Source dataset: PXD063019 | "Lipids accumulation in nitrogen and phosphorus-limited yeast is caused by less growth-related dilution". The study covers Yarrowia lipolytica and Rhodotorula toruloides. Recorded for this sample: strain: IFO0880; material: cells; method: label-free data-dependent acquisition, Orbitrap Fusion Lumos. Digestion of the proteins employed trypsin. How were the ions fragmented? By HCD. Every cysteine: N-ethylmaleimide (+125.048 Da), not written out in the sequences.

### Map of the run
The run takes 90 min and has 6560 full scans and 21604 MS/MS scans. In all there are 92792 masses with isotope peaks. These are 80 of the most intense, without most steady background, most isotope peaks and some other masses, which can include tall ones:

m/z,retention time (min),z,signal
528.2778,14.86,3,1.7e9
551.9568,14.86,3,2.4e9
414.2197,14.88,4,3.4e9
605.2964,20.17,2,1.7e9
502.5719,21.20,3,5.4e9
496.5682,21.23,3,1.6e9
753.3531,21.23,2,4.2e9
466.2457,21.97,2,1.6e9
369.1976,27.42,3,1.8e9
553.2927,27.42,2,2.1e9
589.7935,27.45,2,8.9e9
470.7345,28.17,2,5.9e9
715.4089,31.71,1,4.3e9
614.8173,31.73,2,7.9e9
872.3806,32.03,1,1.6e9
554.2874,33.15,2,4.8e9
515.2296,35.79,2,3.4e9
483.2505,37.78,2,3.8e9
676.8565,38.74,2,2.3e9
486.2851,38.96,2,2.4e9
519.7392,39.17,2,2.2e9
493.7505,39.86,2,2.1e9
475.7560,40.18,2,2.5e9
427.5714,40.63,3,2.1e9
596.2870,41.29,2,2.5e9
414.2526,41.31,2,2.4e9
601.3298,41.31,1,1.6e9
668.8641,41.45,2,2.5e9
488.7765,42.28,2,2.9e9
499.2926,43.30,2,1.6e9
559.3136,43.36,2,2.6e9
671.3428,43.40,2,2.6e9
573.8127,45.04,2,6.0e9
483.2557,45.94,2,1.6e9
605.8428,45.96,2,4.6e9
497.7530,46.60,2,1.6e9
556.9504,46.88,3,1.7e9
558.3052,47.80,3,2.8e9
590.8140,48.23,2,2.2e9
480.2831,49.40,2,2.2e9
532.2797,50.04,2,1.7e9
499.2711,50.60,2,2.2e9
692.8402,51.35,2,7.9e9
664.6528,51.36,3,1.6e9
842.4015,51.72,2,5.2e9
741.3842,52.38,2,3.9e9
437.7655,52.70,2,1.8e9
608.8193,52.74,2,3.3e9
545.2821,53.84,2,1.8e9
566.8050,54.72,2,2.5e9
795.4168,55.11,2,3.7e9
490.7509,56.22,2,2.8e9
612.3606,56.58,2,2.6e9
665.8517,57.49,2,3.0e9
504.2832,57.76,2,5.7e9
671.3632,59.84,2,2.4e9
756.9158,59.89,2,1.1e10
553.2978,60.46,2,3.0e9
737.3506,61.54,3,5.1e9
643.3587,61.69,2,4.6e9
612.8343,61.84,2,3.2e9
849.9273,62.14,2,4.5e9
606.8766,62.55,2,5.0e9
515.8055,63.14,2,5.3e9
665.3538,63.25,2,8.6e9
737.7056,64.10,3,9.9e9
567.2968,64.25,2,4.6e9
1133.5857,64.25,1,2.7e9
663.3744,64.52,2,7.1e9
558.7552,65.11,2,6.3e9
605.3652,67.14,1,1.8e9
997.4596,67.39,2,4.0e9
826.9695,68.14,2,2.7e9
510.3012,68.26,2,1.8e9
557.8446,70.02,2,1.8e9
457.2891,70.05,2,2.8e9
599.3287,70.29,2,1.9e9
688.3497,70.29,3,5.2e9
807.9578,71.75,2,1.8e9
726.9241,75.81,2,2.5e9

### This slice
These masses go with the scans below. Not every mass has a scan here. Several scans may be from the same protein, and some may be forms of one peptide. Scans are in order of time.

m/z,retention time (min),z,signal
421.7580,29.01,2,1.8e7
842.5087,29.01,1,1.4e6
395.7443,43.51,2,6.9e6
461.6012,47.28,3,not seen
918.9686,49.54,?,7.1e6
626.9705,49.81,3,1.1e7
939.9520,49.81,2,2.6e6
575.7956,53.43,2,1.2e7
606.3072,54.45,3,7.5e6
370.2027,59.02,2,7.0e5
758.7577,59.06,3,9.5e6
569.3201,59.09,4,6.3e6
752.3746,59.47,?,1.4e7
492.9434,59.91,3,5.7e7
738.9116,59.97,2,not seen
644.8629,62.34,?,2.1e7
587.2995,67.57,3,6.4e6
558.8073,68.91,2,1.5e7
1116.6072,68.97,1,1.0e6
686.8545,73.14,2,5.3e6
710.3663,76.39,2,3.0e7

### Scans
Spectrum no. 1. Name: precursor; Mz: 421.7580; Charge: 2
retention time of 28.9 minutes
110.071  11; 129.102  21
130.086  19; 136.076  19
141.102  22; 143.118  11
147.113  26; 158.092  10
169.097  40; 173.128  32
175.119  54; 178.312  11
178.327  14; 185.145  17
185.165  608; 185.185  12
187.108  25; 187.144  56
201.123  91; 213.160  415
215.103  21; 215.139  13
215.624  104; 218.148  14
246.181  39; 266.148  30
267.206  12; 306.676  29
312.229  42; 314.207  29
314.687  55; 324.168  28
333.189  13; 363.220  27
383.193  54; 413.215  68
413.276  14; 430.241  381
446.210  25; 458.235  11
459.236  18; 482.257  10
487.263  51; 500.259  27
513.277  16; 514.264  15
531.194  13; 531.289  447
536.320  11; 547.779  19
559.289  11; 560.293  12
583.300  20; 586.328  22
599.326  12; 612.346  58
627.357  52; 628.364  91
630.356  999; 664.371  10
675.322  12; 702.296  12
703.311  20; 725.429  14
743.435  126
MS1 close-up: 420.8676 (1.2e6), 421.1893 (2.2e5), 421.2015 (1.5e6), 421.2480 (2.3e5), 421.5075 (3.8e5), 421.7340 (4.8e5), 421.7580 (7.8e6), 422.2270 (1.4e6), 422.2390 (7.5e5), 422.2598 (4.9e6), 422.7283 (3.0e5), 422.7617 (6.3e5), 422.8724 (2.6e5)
Top candidate: VLVTPASR
Match confidence: very likely
Source protein: F-actin-capping protein subunit alpha (AAT19DRAFT_10760, A0A2S9ZY01)
Assignments:
internal PA-CO	141.102
y(1)-NH3	158.092
internal PA	169.097
internal VT-CO	173.128
y(1)	175.119
a(2)	185.165
internal VT	201.123
b(2)	213.160
y(4)++	215.624
y(5)++	266.148
y(6)-H2O++	306.676
b(3)	312.229
internal LVT	314.207
y(3)	333.189
y(7)-H2O++	363.220
y(4)-NH3	413.215
b(4)	413.276
y(4)	430.241
y(5)-H2O	513.277
y(5)-NH3	514.264
y(5)	531.289
y(6)-H2O	612.346
y(6)	630.356
y(7)-H2O	725.429
y(7)	743.435

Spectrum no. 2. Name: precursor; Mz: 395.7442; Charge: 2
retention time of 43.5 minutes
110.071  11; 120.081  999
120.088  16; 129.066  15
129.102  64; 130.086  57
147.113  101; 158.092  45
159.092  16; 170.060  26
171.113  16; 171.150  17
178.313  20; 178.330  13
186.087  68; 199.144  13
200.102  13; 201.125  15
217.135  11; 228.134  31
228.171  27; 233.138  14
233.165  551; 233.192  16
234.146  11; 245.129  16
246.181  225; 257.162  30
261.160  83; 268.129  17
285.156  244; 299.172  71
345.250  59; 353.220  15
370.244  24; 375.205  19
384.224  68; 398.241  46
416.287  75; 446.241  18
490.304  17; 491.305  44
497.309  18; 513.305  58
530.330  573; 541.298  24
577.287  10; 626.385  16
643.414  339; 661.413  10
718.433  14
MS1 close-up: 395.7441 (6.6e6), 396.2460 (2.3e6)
Top candidate: FLNAVVK
Match confidence: very likely
Source protein: Pterin-binding domain-containing protein (AAT19DRAFT_14377, A0A2T0ABI3)
Assignments:
imm(F)	120.081
y(1)-H2O	129.102
y(1)-NH3	130.086
y(1)	147.113
internal NA-CO	158.092
internal AV	171.113
internal VV-CO	171.150
internal NA	186.087
internal VV	199.144
internal LN	228.134
y(2)-H2O	228.171
a(2)	233.165
y(2)	246.181
b(2)	261.160
internal NAV	285.156
internal LNA	299.172
y(3)	345.250
b(3)	375.205
internal NAVV	384.224
internal LNAV	398.241
y(4)	416.287
b(4)	446.241
y(5)-NH3	513.305
y(5)	530.330
y(6)-NH3	626.385
y(6)	643.414

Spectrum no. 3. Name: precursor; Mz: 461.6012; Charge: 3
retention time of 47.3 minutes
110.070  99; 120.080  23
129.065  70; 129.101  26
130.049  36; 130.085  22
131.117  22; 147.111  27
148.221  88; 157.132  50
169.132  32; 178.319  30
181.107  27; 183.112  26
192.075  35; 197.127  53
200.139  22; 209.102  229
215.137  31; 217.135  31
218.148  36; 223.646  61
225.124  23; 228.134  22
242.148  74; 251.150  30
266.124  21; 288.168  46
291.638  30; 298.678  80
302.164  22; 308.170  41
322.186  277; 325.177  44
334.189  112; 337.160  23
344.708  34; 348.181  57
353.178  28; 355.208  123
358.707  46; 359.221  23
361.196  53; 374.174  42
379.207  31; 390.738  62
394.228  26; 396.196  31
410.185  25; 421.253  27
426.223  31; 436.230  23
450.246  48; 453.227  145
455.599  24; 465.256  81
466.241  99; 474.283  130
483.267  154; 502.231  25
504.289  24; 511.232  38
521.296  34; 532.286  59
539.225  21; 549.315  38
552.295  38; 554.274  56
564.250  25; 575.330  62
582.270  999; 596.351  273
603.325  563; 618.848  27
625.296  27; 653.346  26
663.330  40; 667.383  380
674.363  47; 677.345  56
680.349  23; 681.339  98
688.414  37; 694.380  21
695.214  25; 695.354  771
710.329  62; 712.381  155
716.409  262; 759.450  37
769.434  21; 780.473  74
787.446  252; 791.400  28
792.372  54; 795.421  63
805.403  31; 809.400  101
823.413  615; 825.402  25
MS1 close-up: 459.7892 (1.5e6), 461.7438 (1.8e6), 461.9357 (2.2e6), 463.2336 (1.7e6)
Top candidate: GRFLELAIQHAK
Match confidence: near certain
Source protein: Lectin, mannose-binding 2 (Rt10032_c01g0485, A0A511K7Y9)
Assignments:
imm(H)	110.070
imm(F)	120.080
y(1)-H2O	129.101
y(1)-NH3	130.085
y(1)	147.111
y(2)-H2O	200.139
y(2)	218.148
y(5)++	298.678
b(5)++	302.164
internal QHA	337.160
y(3)	355.208
b(6)++	358.707
b(3)	361.196
internal IQH	379.207
y(7)++	390.738
b(7)++	394.228
internal AIQH	450.246
precursor-H2O+++	455.599
y(4)-H2O	465.256
y(4)-NH3	466.241
b(4)	474.283
y(4)	483.267
a(5)	575.330
y(5)	596.351
b(5)	603.325
b(11)++	618.848
y(6)	667.383
a(6)	688.414
b(6)	716.409
a(7)	759.450
b(7)-H2O	769.434
y(7)	780.473
b(7)	787.446

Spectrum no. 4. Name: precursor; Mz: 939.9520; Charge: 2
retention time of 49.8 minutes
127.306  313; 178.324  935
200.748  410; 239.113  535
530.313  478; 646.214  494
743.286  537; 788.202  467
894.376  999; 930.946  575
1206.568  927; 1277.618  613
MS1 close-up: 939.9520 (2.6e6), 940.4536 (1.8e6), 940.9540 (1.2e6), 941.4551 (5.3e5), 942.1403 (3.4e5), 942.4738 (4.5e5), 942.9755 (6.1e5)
Top candidate: THSLYAPYVDSDLQNR
Match confidence: very likely
Source protein: Lectin, mannose-binding 2 (Rt10032_c01g0485, A0A511K7Y9)
Assignments:
b(2)	239.113
y(4)	530.313
precursor-H2O++	930.946
y(10)	1206.568
y(11)	1277.618

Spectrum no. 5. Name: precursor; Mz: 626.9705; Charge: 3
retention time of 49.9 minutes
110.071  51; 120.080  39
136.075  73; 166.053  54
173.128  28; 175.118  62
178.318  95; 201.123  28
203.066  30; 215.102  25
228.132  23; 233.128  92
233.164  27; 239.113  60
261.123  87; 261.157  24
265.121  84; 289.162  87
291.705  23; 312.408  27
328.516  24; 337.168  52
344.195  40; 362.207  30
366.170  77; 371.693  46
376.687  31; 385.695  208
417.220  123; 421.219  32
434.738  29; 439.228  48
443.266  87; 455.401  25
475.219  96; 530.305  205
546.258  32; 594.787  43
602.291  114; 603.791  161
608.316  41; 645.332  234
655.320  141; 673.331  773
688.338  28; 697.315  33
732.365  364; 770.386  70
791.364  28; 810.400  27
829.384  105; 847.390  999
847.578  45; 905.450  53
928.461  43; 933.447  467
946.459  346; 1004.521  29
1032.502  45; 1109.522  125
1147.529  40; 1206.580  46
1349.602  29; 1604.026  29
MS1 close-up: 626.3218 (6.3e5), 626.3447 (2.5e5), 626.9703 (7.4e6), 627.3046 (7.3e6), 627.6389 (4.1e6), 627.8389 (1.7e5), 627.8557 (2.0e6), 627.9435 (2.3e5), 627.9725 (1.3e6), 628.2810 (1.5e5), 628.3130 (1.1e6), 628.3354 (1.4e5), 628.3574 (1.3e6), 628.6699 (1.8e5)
Same neutral mass as scan 4, at another charge and at about the same time. Shared peaks include scan 4's b(2), y(4) and y(10).
Top candidate: THSLYAPYVDSDLQNR
Match confidence: near certain
Source protein: Lectin, mannose-binding 2 (Rt10032_c01g0485, A0A511K7Y9)
Assignments:
imm(H)	110.071
imm(Y)	136.075
internal SL-CO	173.128
y(1)	175.118
internal SL	201.123
internal DS	203.066
internal VD	215.102
internal PY-CO	233.128
b(2)	239.113
internal PY	261.123
y(2)	289.162
b(6)++	337.168
b(7)-H2O++	376.687
b(7)++	385.695
y(3)	417.220
b(4)-H2O	421.219
b(4)	439.228
internal PYVD	475.219
y(4)	530.305
y(9)-H2O++	546.258
y(10)-H2O++	594.787
b(5)	602.291
y(10)++	603.791
y(5)	645.332
b(6)-H2O	655.320
b(6)	673.331
y(6)	732.365
b(7)	770.386
y(7)-H2O	829.384
y(7)	847.390
a(8)	905.450
b(8)	933.447
y(8)	946.459
y(9)	1109.522
y(10)	1206.580
b(12)	1349.602

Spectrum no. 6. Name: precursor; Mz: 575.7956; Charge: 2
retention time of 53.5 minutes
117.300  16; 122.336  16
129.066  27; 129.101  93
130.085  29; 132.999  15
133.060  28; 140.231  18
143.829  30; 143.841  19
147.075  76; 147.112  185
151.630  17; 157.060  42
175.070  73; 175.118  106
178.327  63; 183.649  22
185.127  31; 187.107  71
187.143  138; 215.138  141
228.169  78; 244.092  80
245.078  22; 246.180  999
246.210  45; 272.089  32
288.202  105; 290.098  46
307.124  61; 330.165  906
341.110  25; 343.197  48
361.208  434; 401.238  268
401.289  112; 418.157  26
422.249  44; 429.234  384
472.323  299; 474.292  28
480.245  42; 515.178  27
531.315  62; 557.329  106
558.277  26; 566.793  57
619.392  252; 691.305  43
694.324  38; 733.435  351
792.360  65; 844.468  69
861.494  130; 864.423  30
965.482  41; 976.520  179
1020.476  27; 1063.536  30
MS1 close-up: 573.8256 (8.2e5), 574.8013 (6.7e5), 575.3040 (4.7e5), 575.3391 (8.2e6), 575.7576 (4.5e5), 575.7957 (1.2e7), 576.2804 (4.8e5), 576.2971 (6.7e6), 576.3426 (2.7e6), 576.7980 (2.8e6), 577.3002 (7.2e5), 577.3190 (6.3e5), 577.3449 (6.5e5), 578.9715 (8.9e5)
Top candidate: SSDQNFALLR
Match confidence: near certain
Source protein: Pterin-binding domain-containing protein (AAT19DRAFT_14377, A0A2T0ABI3)
Assignments:
a(2)	147.075
b(2)-H2O	157.060
b(2)	175.070
y(1)	175.118
b(3)-H2O	272.089
y(2)	288.202
b(3)	290.098
y(3)	401.289
b(4)	418.157
y(4)	472.323
y(8)-NH3++	480.245
b(5)-NH3	515.178
precursor-H2O++	566.793
y(5)	619.392
y(6)	733.435
y(7)-NH3	844.468
y(7)	861.494
y(8)	976.520

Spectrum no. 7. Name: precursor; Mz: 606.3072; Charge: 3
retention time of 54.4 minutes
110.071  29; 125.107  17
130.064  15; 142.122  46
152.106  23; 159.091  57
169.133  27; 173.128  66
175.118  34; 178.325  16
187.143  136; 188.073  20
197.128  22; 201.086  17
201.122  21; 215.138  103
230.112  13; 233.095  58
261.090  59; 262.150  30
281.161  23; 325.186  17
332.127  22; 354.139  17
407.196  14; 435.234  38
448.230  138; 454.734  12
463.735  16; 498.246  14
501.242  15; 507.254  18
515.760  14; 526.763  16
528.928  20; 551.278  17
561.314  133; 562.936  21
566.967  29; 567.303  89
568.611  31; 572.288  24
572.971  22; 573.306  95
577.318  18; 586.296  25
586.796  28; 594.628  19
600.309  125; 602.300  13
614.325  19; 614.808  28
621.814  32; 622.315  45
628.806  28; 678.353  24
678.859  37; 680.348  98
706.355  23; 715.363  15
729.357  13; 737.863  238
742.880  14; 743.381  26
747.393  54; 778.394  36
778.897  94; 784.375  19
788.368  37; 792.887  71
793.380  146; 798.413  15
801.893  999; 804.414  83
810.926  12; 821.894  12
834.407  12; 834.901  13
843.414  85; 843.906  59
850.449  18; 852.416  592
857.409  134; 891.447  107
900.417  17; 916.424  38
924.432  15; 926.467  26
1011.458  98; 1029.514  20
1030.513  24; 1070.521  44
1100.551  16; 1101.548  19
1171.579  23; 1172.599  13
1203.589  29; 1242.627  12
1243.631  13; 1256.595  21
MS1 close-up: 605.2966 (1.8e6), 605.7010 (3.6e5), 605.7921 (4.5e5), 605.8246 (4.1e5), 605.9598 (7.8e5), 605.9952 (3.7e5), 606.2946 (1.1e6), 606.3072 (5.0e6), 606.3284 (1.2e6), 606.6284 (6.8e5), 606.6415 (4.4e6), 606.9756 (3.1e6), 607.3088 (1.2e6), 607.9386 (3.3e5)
Top candidate: LTQDRPSQSGWLWSR
Match confidence: near certain
Source protein: Lectin, mannose-binding 2 (Rt10032_c01g0485, A0A511K7Y9)
Assignments:
imm(W)	159.091
y(1)	175.118
a(2)	187.143
b(2)-H2O	197.128
b(2)	215.138
internal TQ	230.112
y(2)	262.150
y(4)++	281.161
b(3)-H2O	325.186
y(3)	448.230
b(8)-H2O++	454.734
b(8)++	463.735
b(9)-H2O++	498.246
internal TQDR	501.242
b(9)++	507.254
b(10)-H2O++	526.763
y(4)	561.314
y(14)+++	568.611
precursor-H2O+++	600.309
y(10)++	602.300
b(5)	614.325
b(11)++	628.806
y(11)++	680.348
y(12)-NH3++	729.357
y(12)++	737.863
y(5)	747.393
y(13)-H2O++	792.887
y(13)-NH3++	793.380
b(7)	798.413
y(13)++	801.893
y(6)	804.414
b(14)++	821.894
y(14)-H2O++	843.414
y(14)-NH3++	843.906
y(14)++	852.416
y(7)	891.447
b(8)	926.467
b(10)	1070.521
y(10)	1203.589
b(11)	1256.595

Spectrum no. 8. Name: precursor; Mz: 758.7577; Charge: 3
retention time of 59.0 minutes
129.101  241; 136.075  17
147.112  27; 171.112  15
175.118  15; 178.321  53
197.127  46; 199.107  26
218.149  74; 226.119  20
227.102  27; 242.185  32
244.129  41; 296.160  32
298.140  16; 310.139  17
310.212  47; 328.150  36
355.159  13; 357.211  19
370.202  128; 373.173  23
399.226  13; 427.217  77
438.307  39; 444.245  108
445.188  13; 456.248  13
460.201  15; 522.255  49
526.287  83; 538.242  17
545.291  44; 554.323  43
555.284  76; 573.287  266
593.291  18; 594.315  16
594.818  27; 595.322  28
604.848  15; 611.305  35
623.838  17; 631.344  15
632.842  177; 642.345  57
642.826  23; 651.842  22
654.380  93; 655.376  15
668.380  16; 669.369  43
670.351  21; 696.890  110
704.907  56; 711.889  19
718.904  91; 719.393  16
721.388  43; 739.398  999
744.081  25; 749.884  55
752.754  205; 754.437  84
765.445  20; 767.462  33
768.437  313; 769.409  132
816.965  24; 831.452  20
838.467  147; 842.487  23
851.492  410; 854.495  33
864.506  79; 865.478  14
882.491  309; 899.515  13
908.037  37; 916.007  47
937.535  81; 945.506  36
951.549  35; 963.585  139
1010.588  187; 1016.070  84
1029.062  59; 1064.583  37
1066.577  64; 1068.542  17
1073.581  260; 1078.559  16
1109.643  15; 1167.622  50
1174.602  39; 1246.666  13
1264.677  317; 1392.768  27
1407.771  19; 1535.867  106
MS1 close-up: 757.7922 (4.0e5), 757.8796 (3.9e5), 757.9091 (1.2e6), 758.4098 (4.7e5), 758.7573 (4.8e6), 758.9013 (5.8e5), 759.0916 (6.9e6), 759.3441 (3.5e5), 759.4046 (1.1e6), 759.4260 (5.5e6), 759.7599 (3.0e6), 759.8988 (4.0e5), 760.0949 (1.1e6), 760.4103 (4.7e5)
Top candidate: KDESLPVIKPTEVVPPTPEAK
Match confidence: near certain
Source protein: Uncharacterized protein (FGENESH: predicted gene_5.73, A0A0K3CDJ5)
Assignments:
y(1)-H2O	129.101
y(1)	147.112
internal PT-CO	171.112
internal PV	197.127
internal PT	199.107
y(2)	218.149
b(2)-H2O	226.119
b(2)-NH3	227.102
internal IK	242.185
b(2)	244.129
internal PPT	296.160
internal PEA	298.140
internal PTE-H2O	310.139
internal LPV	310.212
internal PTE	328.150
b(3)-H2O	355.159
y(7)++	370.202
b(3)	373.173
y(4)-NH3	427.217
internal PVIK	438.307
y(4)	444.245
internal KPTE	456.248
b(4)	460.201
internal PPTPE	522.255
internal PTEVV	526.287
y(5)	545.291
b(10)++	554.323
b(5)	573.287
internal PPTPEA	593.291
b(11)++	604.848
y(12)-H2O++	623.838
y(12)++	632.842
y(6)	642.345
b(12)++	669.369
y(13)++	696.890
b(13)++	718.904
y(7)-H2O	721.388
y(7)	739.398
precursor-H2O+++	752.754
b(14)++	768.437
b(7)	769.409
b(15)++	816.965
y(8)	838.467
y(16)-H2O++	842.487
y(16)++	851.492
a(8)	854.495
b(8)	882.491
y(17)-NH3++	899.515
y(17)++	908.037
b(17)++	916.007
y(9)	937.535
y(18)++	951.549
b(9)	1010.588
y(19)++	1016.070
b(19)++	1029.062
b(20)++	1064.583
y(10)	1066.577
y(20)++	1073.581
y(11)	1167.622
y(12)-H2O	1246.666
y(12)	1264.677
y(13)	1392.768
b(14)	1535.867

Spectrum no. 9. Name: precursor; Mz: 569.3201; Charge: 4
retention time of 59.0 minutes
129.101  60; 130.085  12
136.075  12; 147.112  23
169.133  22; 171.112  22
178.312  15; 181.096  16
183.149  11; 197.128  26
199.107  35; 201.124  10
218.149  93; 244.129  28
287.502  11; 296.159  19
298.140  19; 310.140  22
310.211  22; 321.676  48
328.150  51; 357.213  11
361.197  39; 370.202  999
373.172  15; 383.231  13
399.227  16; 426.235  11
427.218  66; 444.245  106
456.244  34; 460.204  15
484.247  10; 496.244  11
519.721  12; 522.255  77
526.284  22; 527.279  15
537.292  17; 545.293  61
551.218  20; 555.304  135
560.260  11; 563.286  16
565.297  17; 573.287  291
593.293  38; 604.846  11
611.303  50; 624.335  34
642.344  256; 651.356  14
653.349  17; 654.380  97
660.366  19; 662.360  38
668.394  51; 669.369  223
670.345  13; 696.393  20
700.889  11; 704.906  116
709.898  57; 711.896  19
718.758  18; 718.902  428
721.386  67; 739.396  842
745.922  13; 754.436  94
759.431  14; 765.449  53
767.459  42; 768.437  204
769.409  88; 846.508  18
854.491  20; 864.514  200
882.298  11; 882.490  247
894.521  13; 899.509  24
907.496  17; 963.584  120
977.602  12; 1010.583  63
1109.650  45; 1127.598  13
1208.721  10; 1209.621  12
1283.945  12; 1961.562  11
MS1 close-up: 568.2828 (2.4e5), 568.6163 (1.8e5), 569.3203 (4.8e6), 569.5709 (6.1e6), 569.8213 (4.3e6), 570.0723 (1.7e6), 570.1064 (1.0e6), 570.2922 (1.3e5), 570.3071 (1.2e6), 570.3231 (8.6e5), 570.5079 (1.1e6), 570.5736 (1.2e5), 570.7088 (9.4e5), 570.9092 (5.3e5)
The same neutral mass as scan 8, in a different charge state and at about the same time. Recurring here: scan 8's b(14)++, y(1), y(2), y(4), y(5), y(6), y(7) and y(7)++.
Top candidate: KDESLPVIKPTEVVPPTPEAK
Match confidence: near certain
Source protein: Uncharacterized protein (FGENESH: predicted gene_5.73, A0A0K3CDJ5)
Assignments:
y(1)-H2O	129.101
y(1)-NH3	130.085
y(1)	147.112
internal PV-CO	169.133
internal PT-CO	171.112
internal PT-H2O	181.096
internal PV	197.128
internal PT	199.107
y(2)-NH3	201.124
y(2)	218.149
b(2)	244.129
internal PPT	296.159
internal PEA	298.140
internal PTE-H2O	310.140
internal LPV	310.211
y(6)++	321.676
internal PTE	328.150
y(7)-H2O++	361.197
y(7)++	370.202
b(3)	373.172
y(4)-H2O	426.235
y(4)-NH3	427.218
y(4)	444.245
internal KPTE	456.244
b(4)	460.204
internal PPTPE	522.255
internal PTEVV	526.284
y(5)-H2O	527.279
y(20)++++	537.292
y(5)	545.293
b(5)	573.287
internal PPTPEA	593.293
b(11)++	604.846
y(6)-H2O	624.335
y(6)	642.344
b(12)-H2O++	660.366
b(12)++	669.369
b(6)	670.345
b(13)-H2O++	709.898
b(13)++	718.902
y(7)-H2O	721.386
y(7)	739.396
b(14)-H2O++	759.431
b(14)++	768.437
b(7)	769.409
a(8)	854.491
b(8)	882.490
b(17)-NH3++	907.496
b(9)	1010.583

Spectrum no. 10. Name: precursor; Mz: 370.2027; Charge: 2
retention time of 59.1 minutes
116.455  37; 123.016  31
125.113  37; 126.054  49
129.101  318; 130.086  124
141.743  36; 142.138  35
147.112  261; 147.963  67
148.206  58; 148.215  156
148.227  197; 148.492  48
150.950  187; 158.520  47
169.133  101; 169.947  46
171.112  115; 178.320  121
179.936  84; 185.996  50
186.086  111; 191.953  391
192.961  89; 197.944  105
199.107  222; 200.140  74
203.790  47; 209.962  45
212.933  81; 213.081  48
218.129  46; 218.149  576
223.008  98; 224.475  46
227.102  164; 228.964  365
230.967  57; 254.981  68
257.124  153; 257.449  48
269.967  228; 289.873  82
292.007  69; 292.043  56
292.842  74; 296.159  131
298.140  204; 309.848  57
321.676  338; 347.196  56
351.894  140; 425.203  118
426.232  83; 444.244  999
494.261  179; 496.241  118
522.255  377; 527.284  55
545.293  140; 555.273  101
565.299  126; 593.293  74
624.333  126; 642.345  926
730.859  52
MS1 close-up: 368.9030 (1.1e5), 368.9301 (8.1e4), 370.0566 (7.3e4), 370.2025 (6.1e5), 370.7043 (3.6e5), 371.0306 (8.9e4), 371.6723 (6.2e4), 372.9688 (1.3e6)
Compared with scan 8, the neutral mass is about 1534.86 Da lighter. Shared peaks include scan 8's y(1), y(2), y(4), y(5) and y(6).
Top candidate: PPTPEAK
Match confidence: near certain
Source protein: Uncharacterized protein (FGENESH: predicted gene_5.73, A0A0K3CDJ5)
Assignments:
y(1)-H2O	129.101
y(1)-NH3	130.086
y(1)	147.112
internal PT-CO	171.112
internal PT	199.107
y(2)-H2O	200.140
y(2)	218.149
internal PE	227.102
b(3)	296.159
internal PEA	298.140
y(6)++	321.676
y(3)	347.196
internal PTPE	425.203
y(4)-H2O	426.232
y(4)	444.244
a(5)	494.261
internal PTPEA	496.241
b(5)	522.255
y(5)-H2O	527.284
y(5)	545.293
a(6)	565.299
b(6)	593.293
y(6)-H2O	624.333
y(6)	642.345

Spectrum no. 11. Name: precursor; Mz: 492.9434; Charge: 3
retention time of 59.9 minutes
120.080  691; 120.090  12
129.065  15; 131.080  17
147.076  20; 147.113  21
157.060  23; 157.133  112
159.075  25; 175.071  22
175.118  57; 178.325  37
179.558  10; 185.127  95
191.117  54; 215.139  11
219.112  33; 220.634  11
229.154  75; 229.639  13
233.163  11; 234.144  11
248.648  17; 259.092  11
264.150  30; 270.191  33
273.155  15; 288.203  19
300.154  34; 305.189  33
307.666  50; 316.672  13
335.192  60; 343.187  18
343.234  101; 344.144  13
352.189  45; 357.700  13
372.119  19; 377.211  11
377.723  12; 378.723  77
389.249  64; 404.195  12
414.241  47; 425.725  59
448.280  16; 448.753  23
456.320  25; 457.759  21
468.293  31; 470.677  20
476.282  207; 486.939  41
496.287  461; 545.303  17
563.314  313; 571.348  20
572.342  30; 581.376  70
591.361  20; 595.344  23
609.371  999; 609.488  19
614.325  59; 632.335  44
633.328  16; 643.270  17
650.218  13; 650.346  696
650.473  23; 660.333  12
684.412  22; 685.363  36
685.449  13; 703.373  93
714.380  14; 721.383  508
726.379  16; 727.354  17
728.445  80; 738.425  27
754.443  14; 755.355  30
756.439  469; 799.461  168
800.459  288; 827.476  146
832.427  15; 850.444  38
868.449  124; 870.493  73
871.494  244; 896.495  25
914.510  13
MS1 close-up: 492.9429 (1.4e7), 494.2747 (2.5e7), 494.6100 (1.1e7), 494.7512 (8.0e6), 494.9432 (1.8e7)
Top candidate: RLPELFASSSTLR
Match confidence: near certain
Source protein: Pterin-binding domain-containing protein (AAT19DRAFT_14377, A0A2T0ABI3)
Assignments:
imm(F)	120.080
internal AS-CO	131.080
internal SS-CO	147.076
internal SS-H2O	157.060
internal AS	159.075
internal SS	175.071
y(1)	175.118
internal FA-CO	191.117
internal TL	215.139
internal FA	219.112
y(4)-H2O++	229.639
b(4)++	248.648
b(2)	270.191
y(5)-H2O++	273.155
y(2)	288.203
b(5)++	305.189
y(6)-H2O++	316.672
y(7)-H2O++	352.189
b(6)++	378.723
y(3)	389.249
b(7)++	414.241
y(8)-H2O++	425.725
b(8)-H2O++	448.753
b(8)++	457.759
a(4)	468.293
y(4)	476.282
precursor-H2O+++	486.939
b(4)	496.287
y(5)-H2O	545.303
y(5)	563.314
a(5)	581.376
b(5)-H2O	591.361
b(5)	609.371
y(6)-H2O	632.335
y(6)	650.346
y(7)-H2O	703.373
y(7)	721.383
a(6)	728.445
b(6)-H2O	738.425
b(6)	756.439
b(7)	827.476
y(8)-H2O	850.444
y(8)	868.449
b(8)-H2O	896.495
b(8)	914.510

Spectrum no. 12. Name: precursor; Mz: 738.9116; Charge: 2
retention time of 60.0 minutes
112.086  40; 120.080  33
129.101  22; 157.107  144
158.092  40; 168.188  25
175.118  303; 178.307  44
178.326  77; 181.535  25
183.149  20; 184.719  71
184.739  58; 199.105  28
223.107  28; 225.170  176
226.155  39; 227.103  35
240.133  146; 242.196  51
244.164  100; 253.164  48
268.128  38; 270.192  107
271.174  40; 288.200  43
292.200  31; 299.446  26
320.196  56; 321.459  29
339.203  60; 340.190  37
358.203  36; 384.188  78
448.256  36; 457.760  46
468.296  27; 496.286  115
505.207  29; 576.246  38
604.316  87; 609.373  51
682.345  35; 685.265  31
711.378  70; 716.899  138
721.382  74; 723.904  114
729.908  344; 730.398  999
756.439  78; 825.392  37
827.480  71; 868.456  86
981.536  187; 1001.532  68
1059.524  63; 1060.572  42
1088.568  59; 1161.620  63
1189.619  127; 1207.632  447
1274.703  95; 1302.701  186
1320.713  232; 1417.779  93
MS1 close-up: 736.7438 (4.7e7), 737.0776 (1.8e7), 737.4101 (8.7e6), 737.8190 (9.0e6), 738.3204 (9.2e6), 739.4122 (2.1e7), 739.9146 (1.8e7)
Same neutral mass as scan 11, in a different charge state and at about the same time. The peaks in common include that scan's b(5), b(6), b(7), b(8)++, y(1), y(2), y(7) and y(8).
Top candidate: RLPELFASSSTLR
Match confidence: near certain
Source protein: Pterin-binding domain-containing protein (AAT19DRAFT_14377, A0A2T0ABI3)
Assignments:
imm(R-NH3)	112.086
imm(F)	120.080
y(1)-H2O	157.107
y(1)-NH3	158.092
y(1)	175.118
internal PE	227.103
a(2)	242.196
b(2)-NH3	253.164
b(2)	270.192
y(2)-NH3	271.174
y(2)	288.200
b(8)++	457.760
b(4)	496.286
y(11)++	604.316
b(5)	609.373
y(7)	721.382
precursor-H2O++	729.908
precursor-NH3++	730.398
b(6)	756.439
b(7)	827.480
y(8)	868.456
y(9)	981.536
b(9)	1001.532
a(10)	1060.572
b(10)	1088.568
a(11)	1161.620
b(11)	1189.619
y(11)	1207.632
a(12)	1274.703
b(12)	1302.701
y(12)	1320.713

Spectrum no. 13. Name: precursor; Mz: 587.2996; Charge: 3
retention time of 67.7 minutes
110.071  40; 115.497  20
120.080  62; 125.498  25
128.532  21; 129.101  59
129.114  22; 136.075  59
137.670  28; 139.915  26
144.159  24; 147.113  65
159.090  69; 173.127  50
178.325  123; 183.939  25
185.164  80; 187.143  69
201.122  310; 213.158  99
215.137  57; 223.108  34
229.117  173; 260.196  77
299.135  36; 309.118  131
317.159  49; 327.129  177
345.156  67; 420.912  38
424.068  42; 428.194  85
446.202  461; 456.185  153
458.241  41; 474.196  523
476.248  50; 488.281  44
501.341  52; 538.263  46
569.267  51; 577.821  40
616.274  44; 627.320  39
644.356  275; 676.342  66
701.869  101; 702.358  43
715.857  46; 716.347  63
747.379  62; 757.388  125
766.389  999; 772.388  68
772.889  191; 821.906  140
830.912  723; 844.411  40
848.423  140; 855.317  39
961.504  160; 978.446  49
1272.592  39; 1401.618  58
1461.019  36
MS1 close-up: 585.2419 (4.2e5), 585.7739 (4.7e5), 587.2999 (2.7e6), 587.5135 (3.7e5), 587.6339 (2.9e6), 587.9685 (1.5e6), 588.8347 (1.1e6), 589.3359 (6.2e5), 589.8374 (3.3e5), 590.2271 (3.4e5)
Top candidate: VEEDERDLSWAAVLK
Match confidence: near certain
Source protein: BY PROTMAP: gi|647402510|emb|CDR48743.1| RHTO0S20e00408g1_1 [Rhodosporidium toruloides] (FGENESH: predicted gene_15.14, A0A0K3CQA9)
Assignments:
y(1)-H2O	129.101
imm(R)	129.114
y(1)	147.113
imm(W)	159.090
internal VL-CO	185.164
a(2)	201.122
internal VL	213.158
b(2)	229.117
y(2)	260.196
internal SWA	345.156
internal LSWA	458.241
y(5)	501.341
y(11)++	644.356
y(12)++	701.869
y(13)-H2O++	757.388
y(13)++	766.389
y(14)-H2O++	821.906
y(14)++	830.912
b(12)	1401.618

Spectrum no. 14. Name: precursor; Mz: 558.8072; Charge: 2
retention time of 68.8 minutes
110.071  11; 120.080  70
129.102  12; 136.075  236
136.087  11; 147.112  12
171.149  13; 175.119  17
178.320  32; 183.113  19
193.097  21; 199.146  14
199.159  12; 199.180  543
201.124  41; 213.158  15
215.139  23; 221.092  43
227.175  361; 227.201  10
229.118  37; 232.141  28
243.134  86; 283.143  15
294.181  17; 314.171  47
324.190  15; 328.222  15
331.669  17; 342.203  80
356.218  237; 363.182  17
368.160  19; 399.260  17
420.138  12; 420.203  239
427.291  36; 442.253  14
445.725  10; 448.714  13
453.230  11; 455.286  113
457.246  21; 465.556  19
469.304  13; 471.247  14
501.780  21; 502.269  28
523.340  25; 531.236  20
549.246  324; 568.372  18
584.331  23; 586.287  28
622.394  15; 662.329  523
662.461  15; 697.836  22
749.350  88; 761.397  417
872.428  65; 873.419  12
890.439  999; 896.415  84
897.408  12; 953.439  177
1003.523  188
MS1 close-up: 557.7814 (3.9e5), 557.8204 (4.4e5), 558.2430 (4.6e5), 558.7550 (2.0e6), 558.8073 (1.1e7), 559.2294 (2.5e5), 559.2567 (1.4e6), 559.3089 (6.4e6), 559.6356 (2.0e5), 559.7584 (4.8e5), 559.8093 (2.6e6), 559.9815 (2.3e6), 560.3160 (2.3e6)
Top candidate: ILEVLEGMGR
Match confidence: near certain
Source protein: Uncharacterized protein (FGENESH: predicted gene_5.73, A0A0K3CDJ5)
Assignments:
y(1)	175.119
a(2)	199.180
internal EV-CO	201.124
internal VL	213.158
internal LE-CO	215.139
b(2)	227.175
internal EV	229.118
y(2)	232.141
internal LE	243.134
internal LEV-H2O	324.190
a(3)	328.222
y(6)++	331.669
internal LEV	342.203
b(3)	356.218
y(3)	363.182
y(4)	420.203
a(4)	427.291
y(8)++	445.725
b(4)	455.286
internal EVLE	471.247
y(9)++	502.269
y(5)-H2O	531.236
y(5)	549.246
b(5)	568.372
y(6)	662.329
y(7)	761.397
y(8)-H2O	872.428
y(8)-NH3	873.419
y(8)	890.439
y(9)	1003.523
Likely co-fragmented peptide: YGFYEYFK, charge 2, m/z 558.76; its peaks: y(1) 147.112, b(2) 221.092, y(2) 294.181, b(3) 368.160, y(3) 457.246, y(4) 586.287, y(5) 749.350, y(6) 896.415, y(7) 953.439

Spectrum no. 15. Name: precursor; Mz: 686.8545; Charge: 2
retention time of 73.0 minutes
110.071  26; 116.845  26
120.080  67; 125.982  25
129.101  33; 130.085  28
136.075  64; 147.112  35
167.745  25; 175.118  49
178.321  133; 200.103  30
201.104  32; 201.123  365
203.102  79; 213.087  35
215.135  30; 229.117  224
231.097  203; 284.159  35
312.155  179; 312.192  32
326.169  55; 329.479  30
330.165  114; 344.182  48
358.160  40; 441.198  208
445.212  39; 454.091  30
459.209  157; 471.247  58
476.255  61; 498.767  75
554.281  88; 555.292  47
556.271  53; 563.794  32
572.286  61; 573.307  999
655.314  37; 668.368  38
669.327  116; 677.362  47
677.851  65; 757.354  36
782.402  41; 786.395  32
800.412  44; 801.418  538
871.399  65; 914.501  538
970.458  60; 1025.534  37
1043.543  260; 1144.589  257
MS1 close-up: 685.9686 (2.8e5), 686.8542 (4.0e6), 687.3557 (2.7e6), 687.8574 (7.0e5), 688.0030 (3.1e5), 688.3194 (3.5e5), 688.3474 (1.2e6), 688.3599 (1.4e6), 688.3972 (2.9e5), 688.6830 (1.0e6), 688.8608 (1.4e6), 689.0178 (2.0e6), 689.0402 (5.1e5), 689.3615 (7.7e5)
Top candidate: DLTELDLPPTMK
Match confidence: near certain
Source protein: NEDD8-conjugating enzyme UBC12 (FGENESH: predicted gene_8.4, A0A0K3CHC2)
Assignments:
y(1)-H2O	129.101
y(1)-NH3	130.085
y(1)	147.112
a(2)	201.123
internal TE-CO	203.102
internal TE-H2O	213.087
b(2)	229.117
internal TE	231.097
b(3)-H2O	312.155
internal DLP	326.169
b(3)	330.165
internal LTE	344.182
internal ELD	358.160
b(4)-H2O	441.198
b(4)	459.209
internal ELDL	471.247
y(4)	476.255
b(5)-H2O	554.281
y(5)-H2O	555.292
y(5)-NH3	556.271
y(10)-H2O++	563.794
b(5)	572.286
y(5)	573.307
y(6)-H2O	668.368
precursor-H2O++	677.851
b(7)-H2O	782.402
b(7)	800.412
y(7)	801.418
y(8)	914.501
y(9)-H2O	1025.534
y(9)	1043.543
y(10)	1144.589

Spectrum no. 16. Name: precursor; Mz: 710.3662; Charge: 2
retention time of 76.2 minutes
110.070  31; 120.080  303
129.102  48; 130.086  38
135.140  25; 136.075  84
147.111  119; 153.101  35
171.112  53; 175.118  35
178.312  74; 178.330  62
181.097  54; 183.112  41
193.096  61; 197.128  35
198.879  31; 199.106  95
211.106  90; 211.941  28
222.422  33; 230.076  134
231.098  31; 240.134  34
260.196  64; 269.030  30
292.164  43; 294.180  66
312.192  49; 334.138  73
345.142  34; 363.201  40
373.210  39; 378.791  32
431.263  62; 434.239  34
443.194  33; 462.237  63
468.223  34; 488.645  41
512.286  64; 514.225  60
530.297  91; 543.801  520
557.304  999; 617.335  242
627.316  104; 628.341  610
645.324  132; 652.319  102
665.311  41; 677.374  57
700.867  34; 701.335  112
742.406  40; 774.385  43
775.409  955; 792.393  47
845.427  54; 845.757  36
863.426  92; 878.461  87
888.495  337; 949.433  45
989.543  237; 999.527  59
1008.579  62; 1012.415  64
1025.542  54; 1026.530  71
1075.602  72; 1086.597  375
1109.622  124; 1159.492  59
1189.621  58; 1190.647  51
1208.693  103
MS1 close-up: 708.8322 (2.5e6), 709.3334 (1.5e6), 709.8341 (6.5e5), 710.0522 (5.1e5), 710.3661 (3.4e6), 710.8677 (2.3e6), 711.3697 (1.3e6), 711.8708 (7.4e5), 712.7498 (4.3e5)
Top candidate: ADFPTLFAPPSTR
Match confidence: near certain
Source protein: Pterin-binding domain-containing protein (AAT19DRAFT_14377, A0A2T0ABI3)
Assignments:
imm(F)	120.080
internal PT-CO	171.112
y(1)	175.118
internal PT-H2O	181.097
internal PT	199.106
internal PTL-H2O	294.180
internal PTL	312.192
b(3)	334.138
y(3)	363.201
b(5)-H2O	514.225
internal PTLFA	530.297
y(10)++	543.801
y(5)	557.304
y(11)++	617.335
b(6)-H2O	627.316
y(6)	628.341
b(6)	645.324
b(7)-H2O	774.385
y(7)	775.409
b(7)	792.393
b(8)-H2O	845.427
b(8)	863.426
y(8)	888.495
y(9)	989.543
y(10)	1086.597

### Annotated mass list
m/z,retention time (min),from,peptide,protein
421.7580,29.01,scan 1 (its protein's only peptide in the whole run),VLVTPASR,F-actin-capping protein subunit alpha (A0A2S9ZY01) (rests on one peptide)
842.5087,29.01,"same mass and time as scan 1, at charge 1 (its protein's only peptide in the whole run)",VLVTPASR,F-actin-capping protein subunit alpha (A0A2S9ZY01) (rests on one peptide)
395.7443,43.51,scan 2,FLNAVVK,Pterin-binding domain-containing protein (A0A2T0ABI3)
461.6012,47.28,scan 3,GRFLELAIQHAK,"Lectin, mannose-binding 2 (A0A511K7Y9)"
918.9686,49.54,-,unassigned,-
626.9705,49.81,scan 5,THSLYAPYVDSDLQNR,"Lectin, mannose-binding 2 (A0A511K7Y9)"
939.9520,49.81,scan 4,THSLYAPYVDSDLQNR,"Lectin, mannose-binding 2 (A0A511K7Y9)"
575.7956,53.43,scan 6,SSDQNFALLR,Pterin-binding domain-containing protein (A0A2T0ABI3)
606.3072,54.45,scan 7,LTQDRPSQSGWLWSR,"Lectin, mannose-binding 2 (A0A511K7Y9)"
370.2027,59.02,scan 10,PPTPEAK,Uncharacterized protein (A0A0K3CDJ5)
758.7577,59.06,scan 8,KDESLPVIKPTEVVPPTPEAK,Uncharacterized protein (A0A0K3CDJ5)
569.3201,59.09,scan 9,KDESLPVIKPTEVVPPTPEAK,Uncharacterized protein (A0A0K3CDJ5)
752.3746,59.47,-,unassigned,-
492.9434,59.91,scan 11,RLPELFASSSTLR,Pterin-binding domain-containing protein (A0A2T0ABI3)
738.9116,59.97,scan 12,RLPELFASSSTLR,Pterin-binding domain-containing protein (A0A2T0ABI3)
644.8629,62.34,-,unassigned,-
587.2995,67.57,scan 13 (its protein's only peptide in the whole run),VEEDERDLSWAAVLK,BY PROTMAP: gi|647402510|emb|CDR48743.1| RHTO0S20e00408g1_1 [Rhodosporidium toruloides] (A0A0K3CQA9) (rests on one peptide)
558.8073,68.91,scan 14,ILEVLEGMGR,Uncharacterized protein (A0A0K3CDJ5)
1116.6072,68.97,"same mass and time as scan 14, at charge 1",ILEVLEGMGR,Uncharacterized protein (A0A0K3CDJ5)
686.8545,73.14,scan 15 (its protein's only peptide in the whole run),DLTELDLPPTMK,NEDD8-conjugating enzyme UBC12 (A0A0K3CHC2) (rests on one peptide)
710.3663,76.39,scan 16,ADFPTLFAPPSTR,Pterin-binding domain-containing protein (A0A2T0ABI3)

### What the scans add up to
- Scans 2, 6, 11, 12 and 16: 4 peptides of Pterin-binding domain-containing protein (AAT19DRAFT_14377, A0A2T0ABI3). These scans cover residues 301-313, 384-390 and 716-738 of its 808 residues.
- Scans 3, 4, 5 and 7: 3 peptides of Lectin, mannose-binding 2 (Rt10032_c01g0485, A0A511K7Y9). These scans cover residues 64-79, 97-111 and 227-238 of its 341 residues.
- Scans 8, 9, 10 and 14: 3 peptides of Uncharacterized protein (FGENESH: predicted gene_5.73, A0A0K3CDJ5). These scans cover residues 452-461 and 966-986 of its 1440 residues.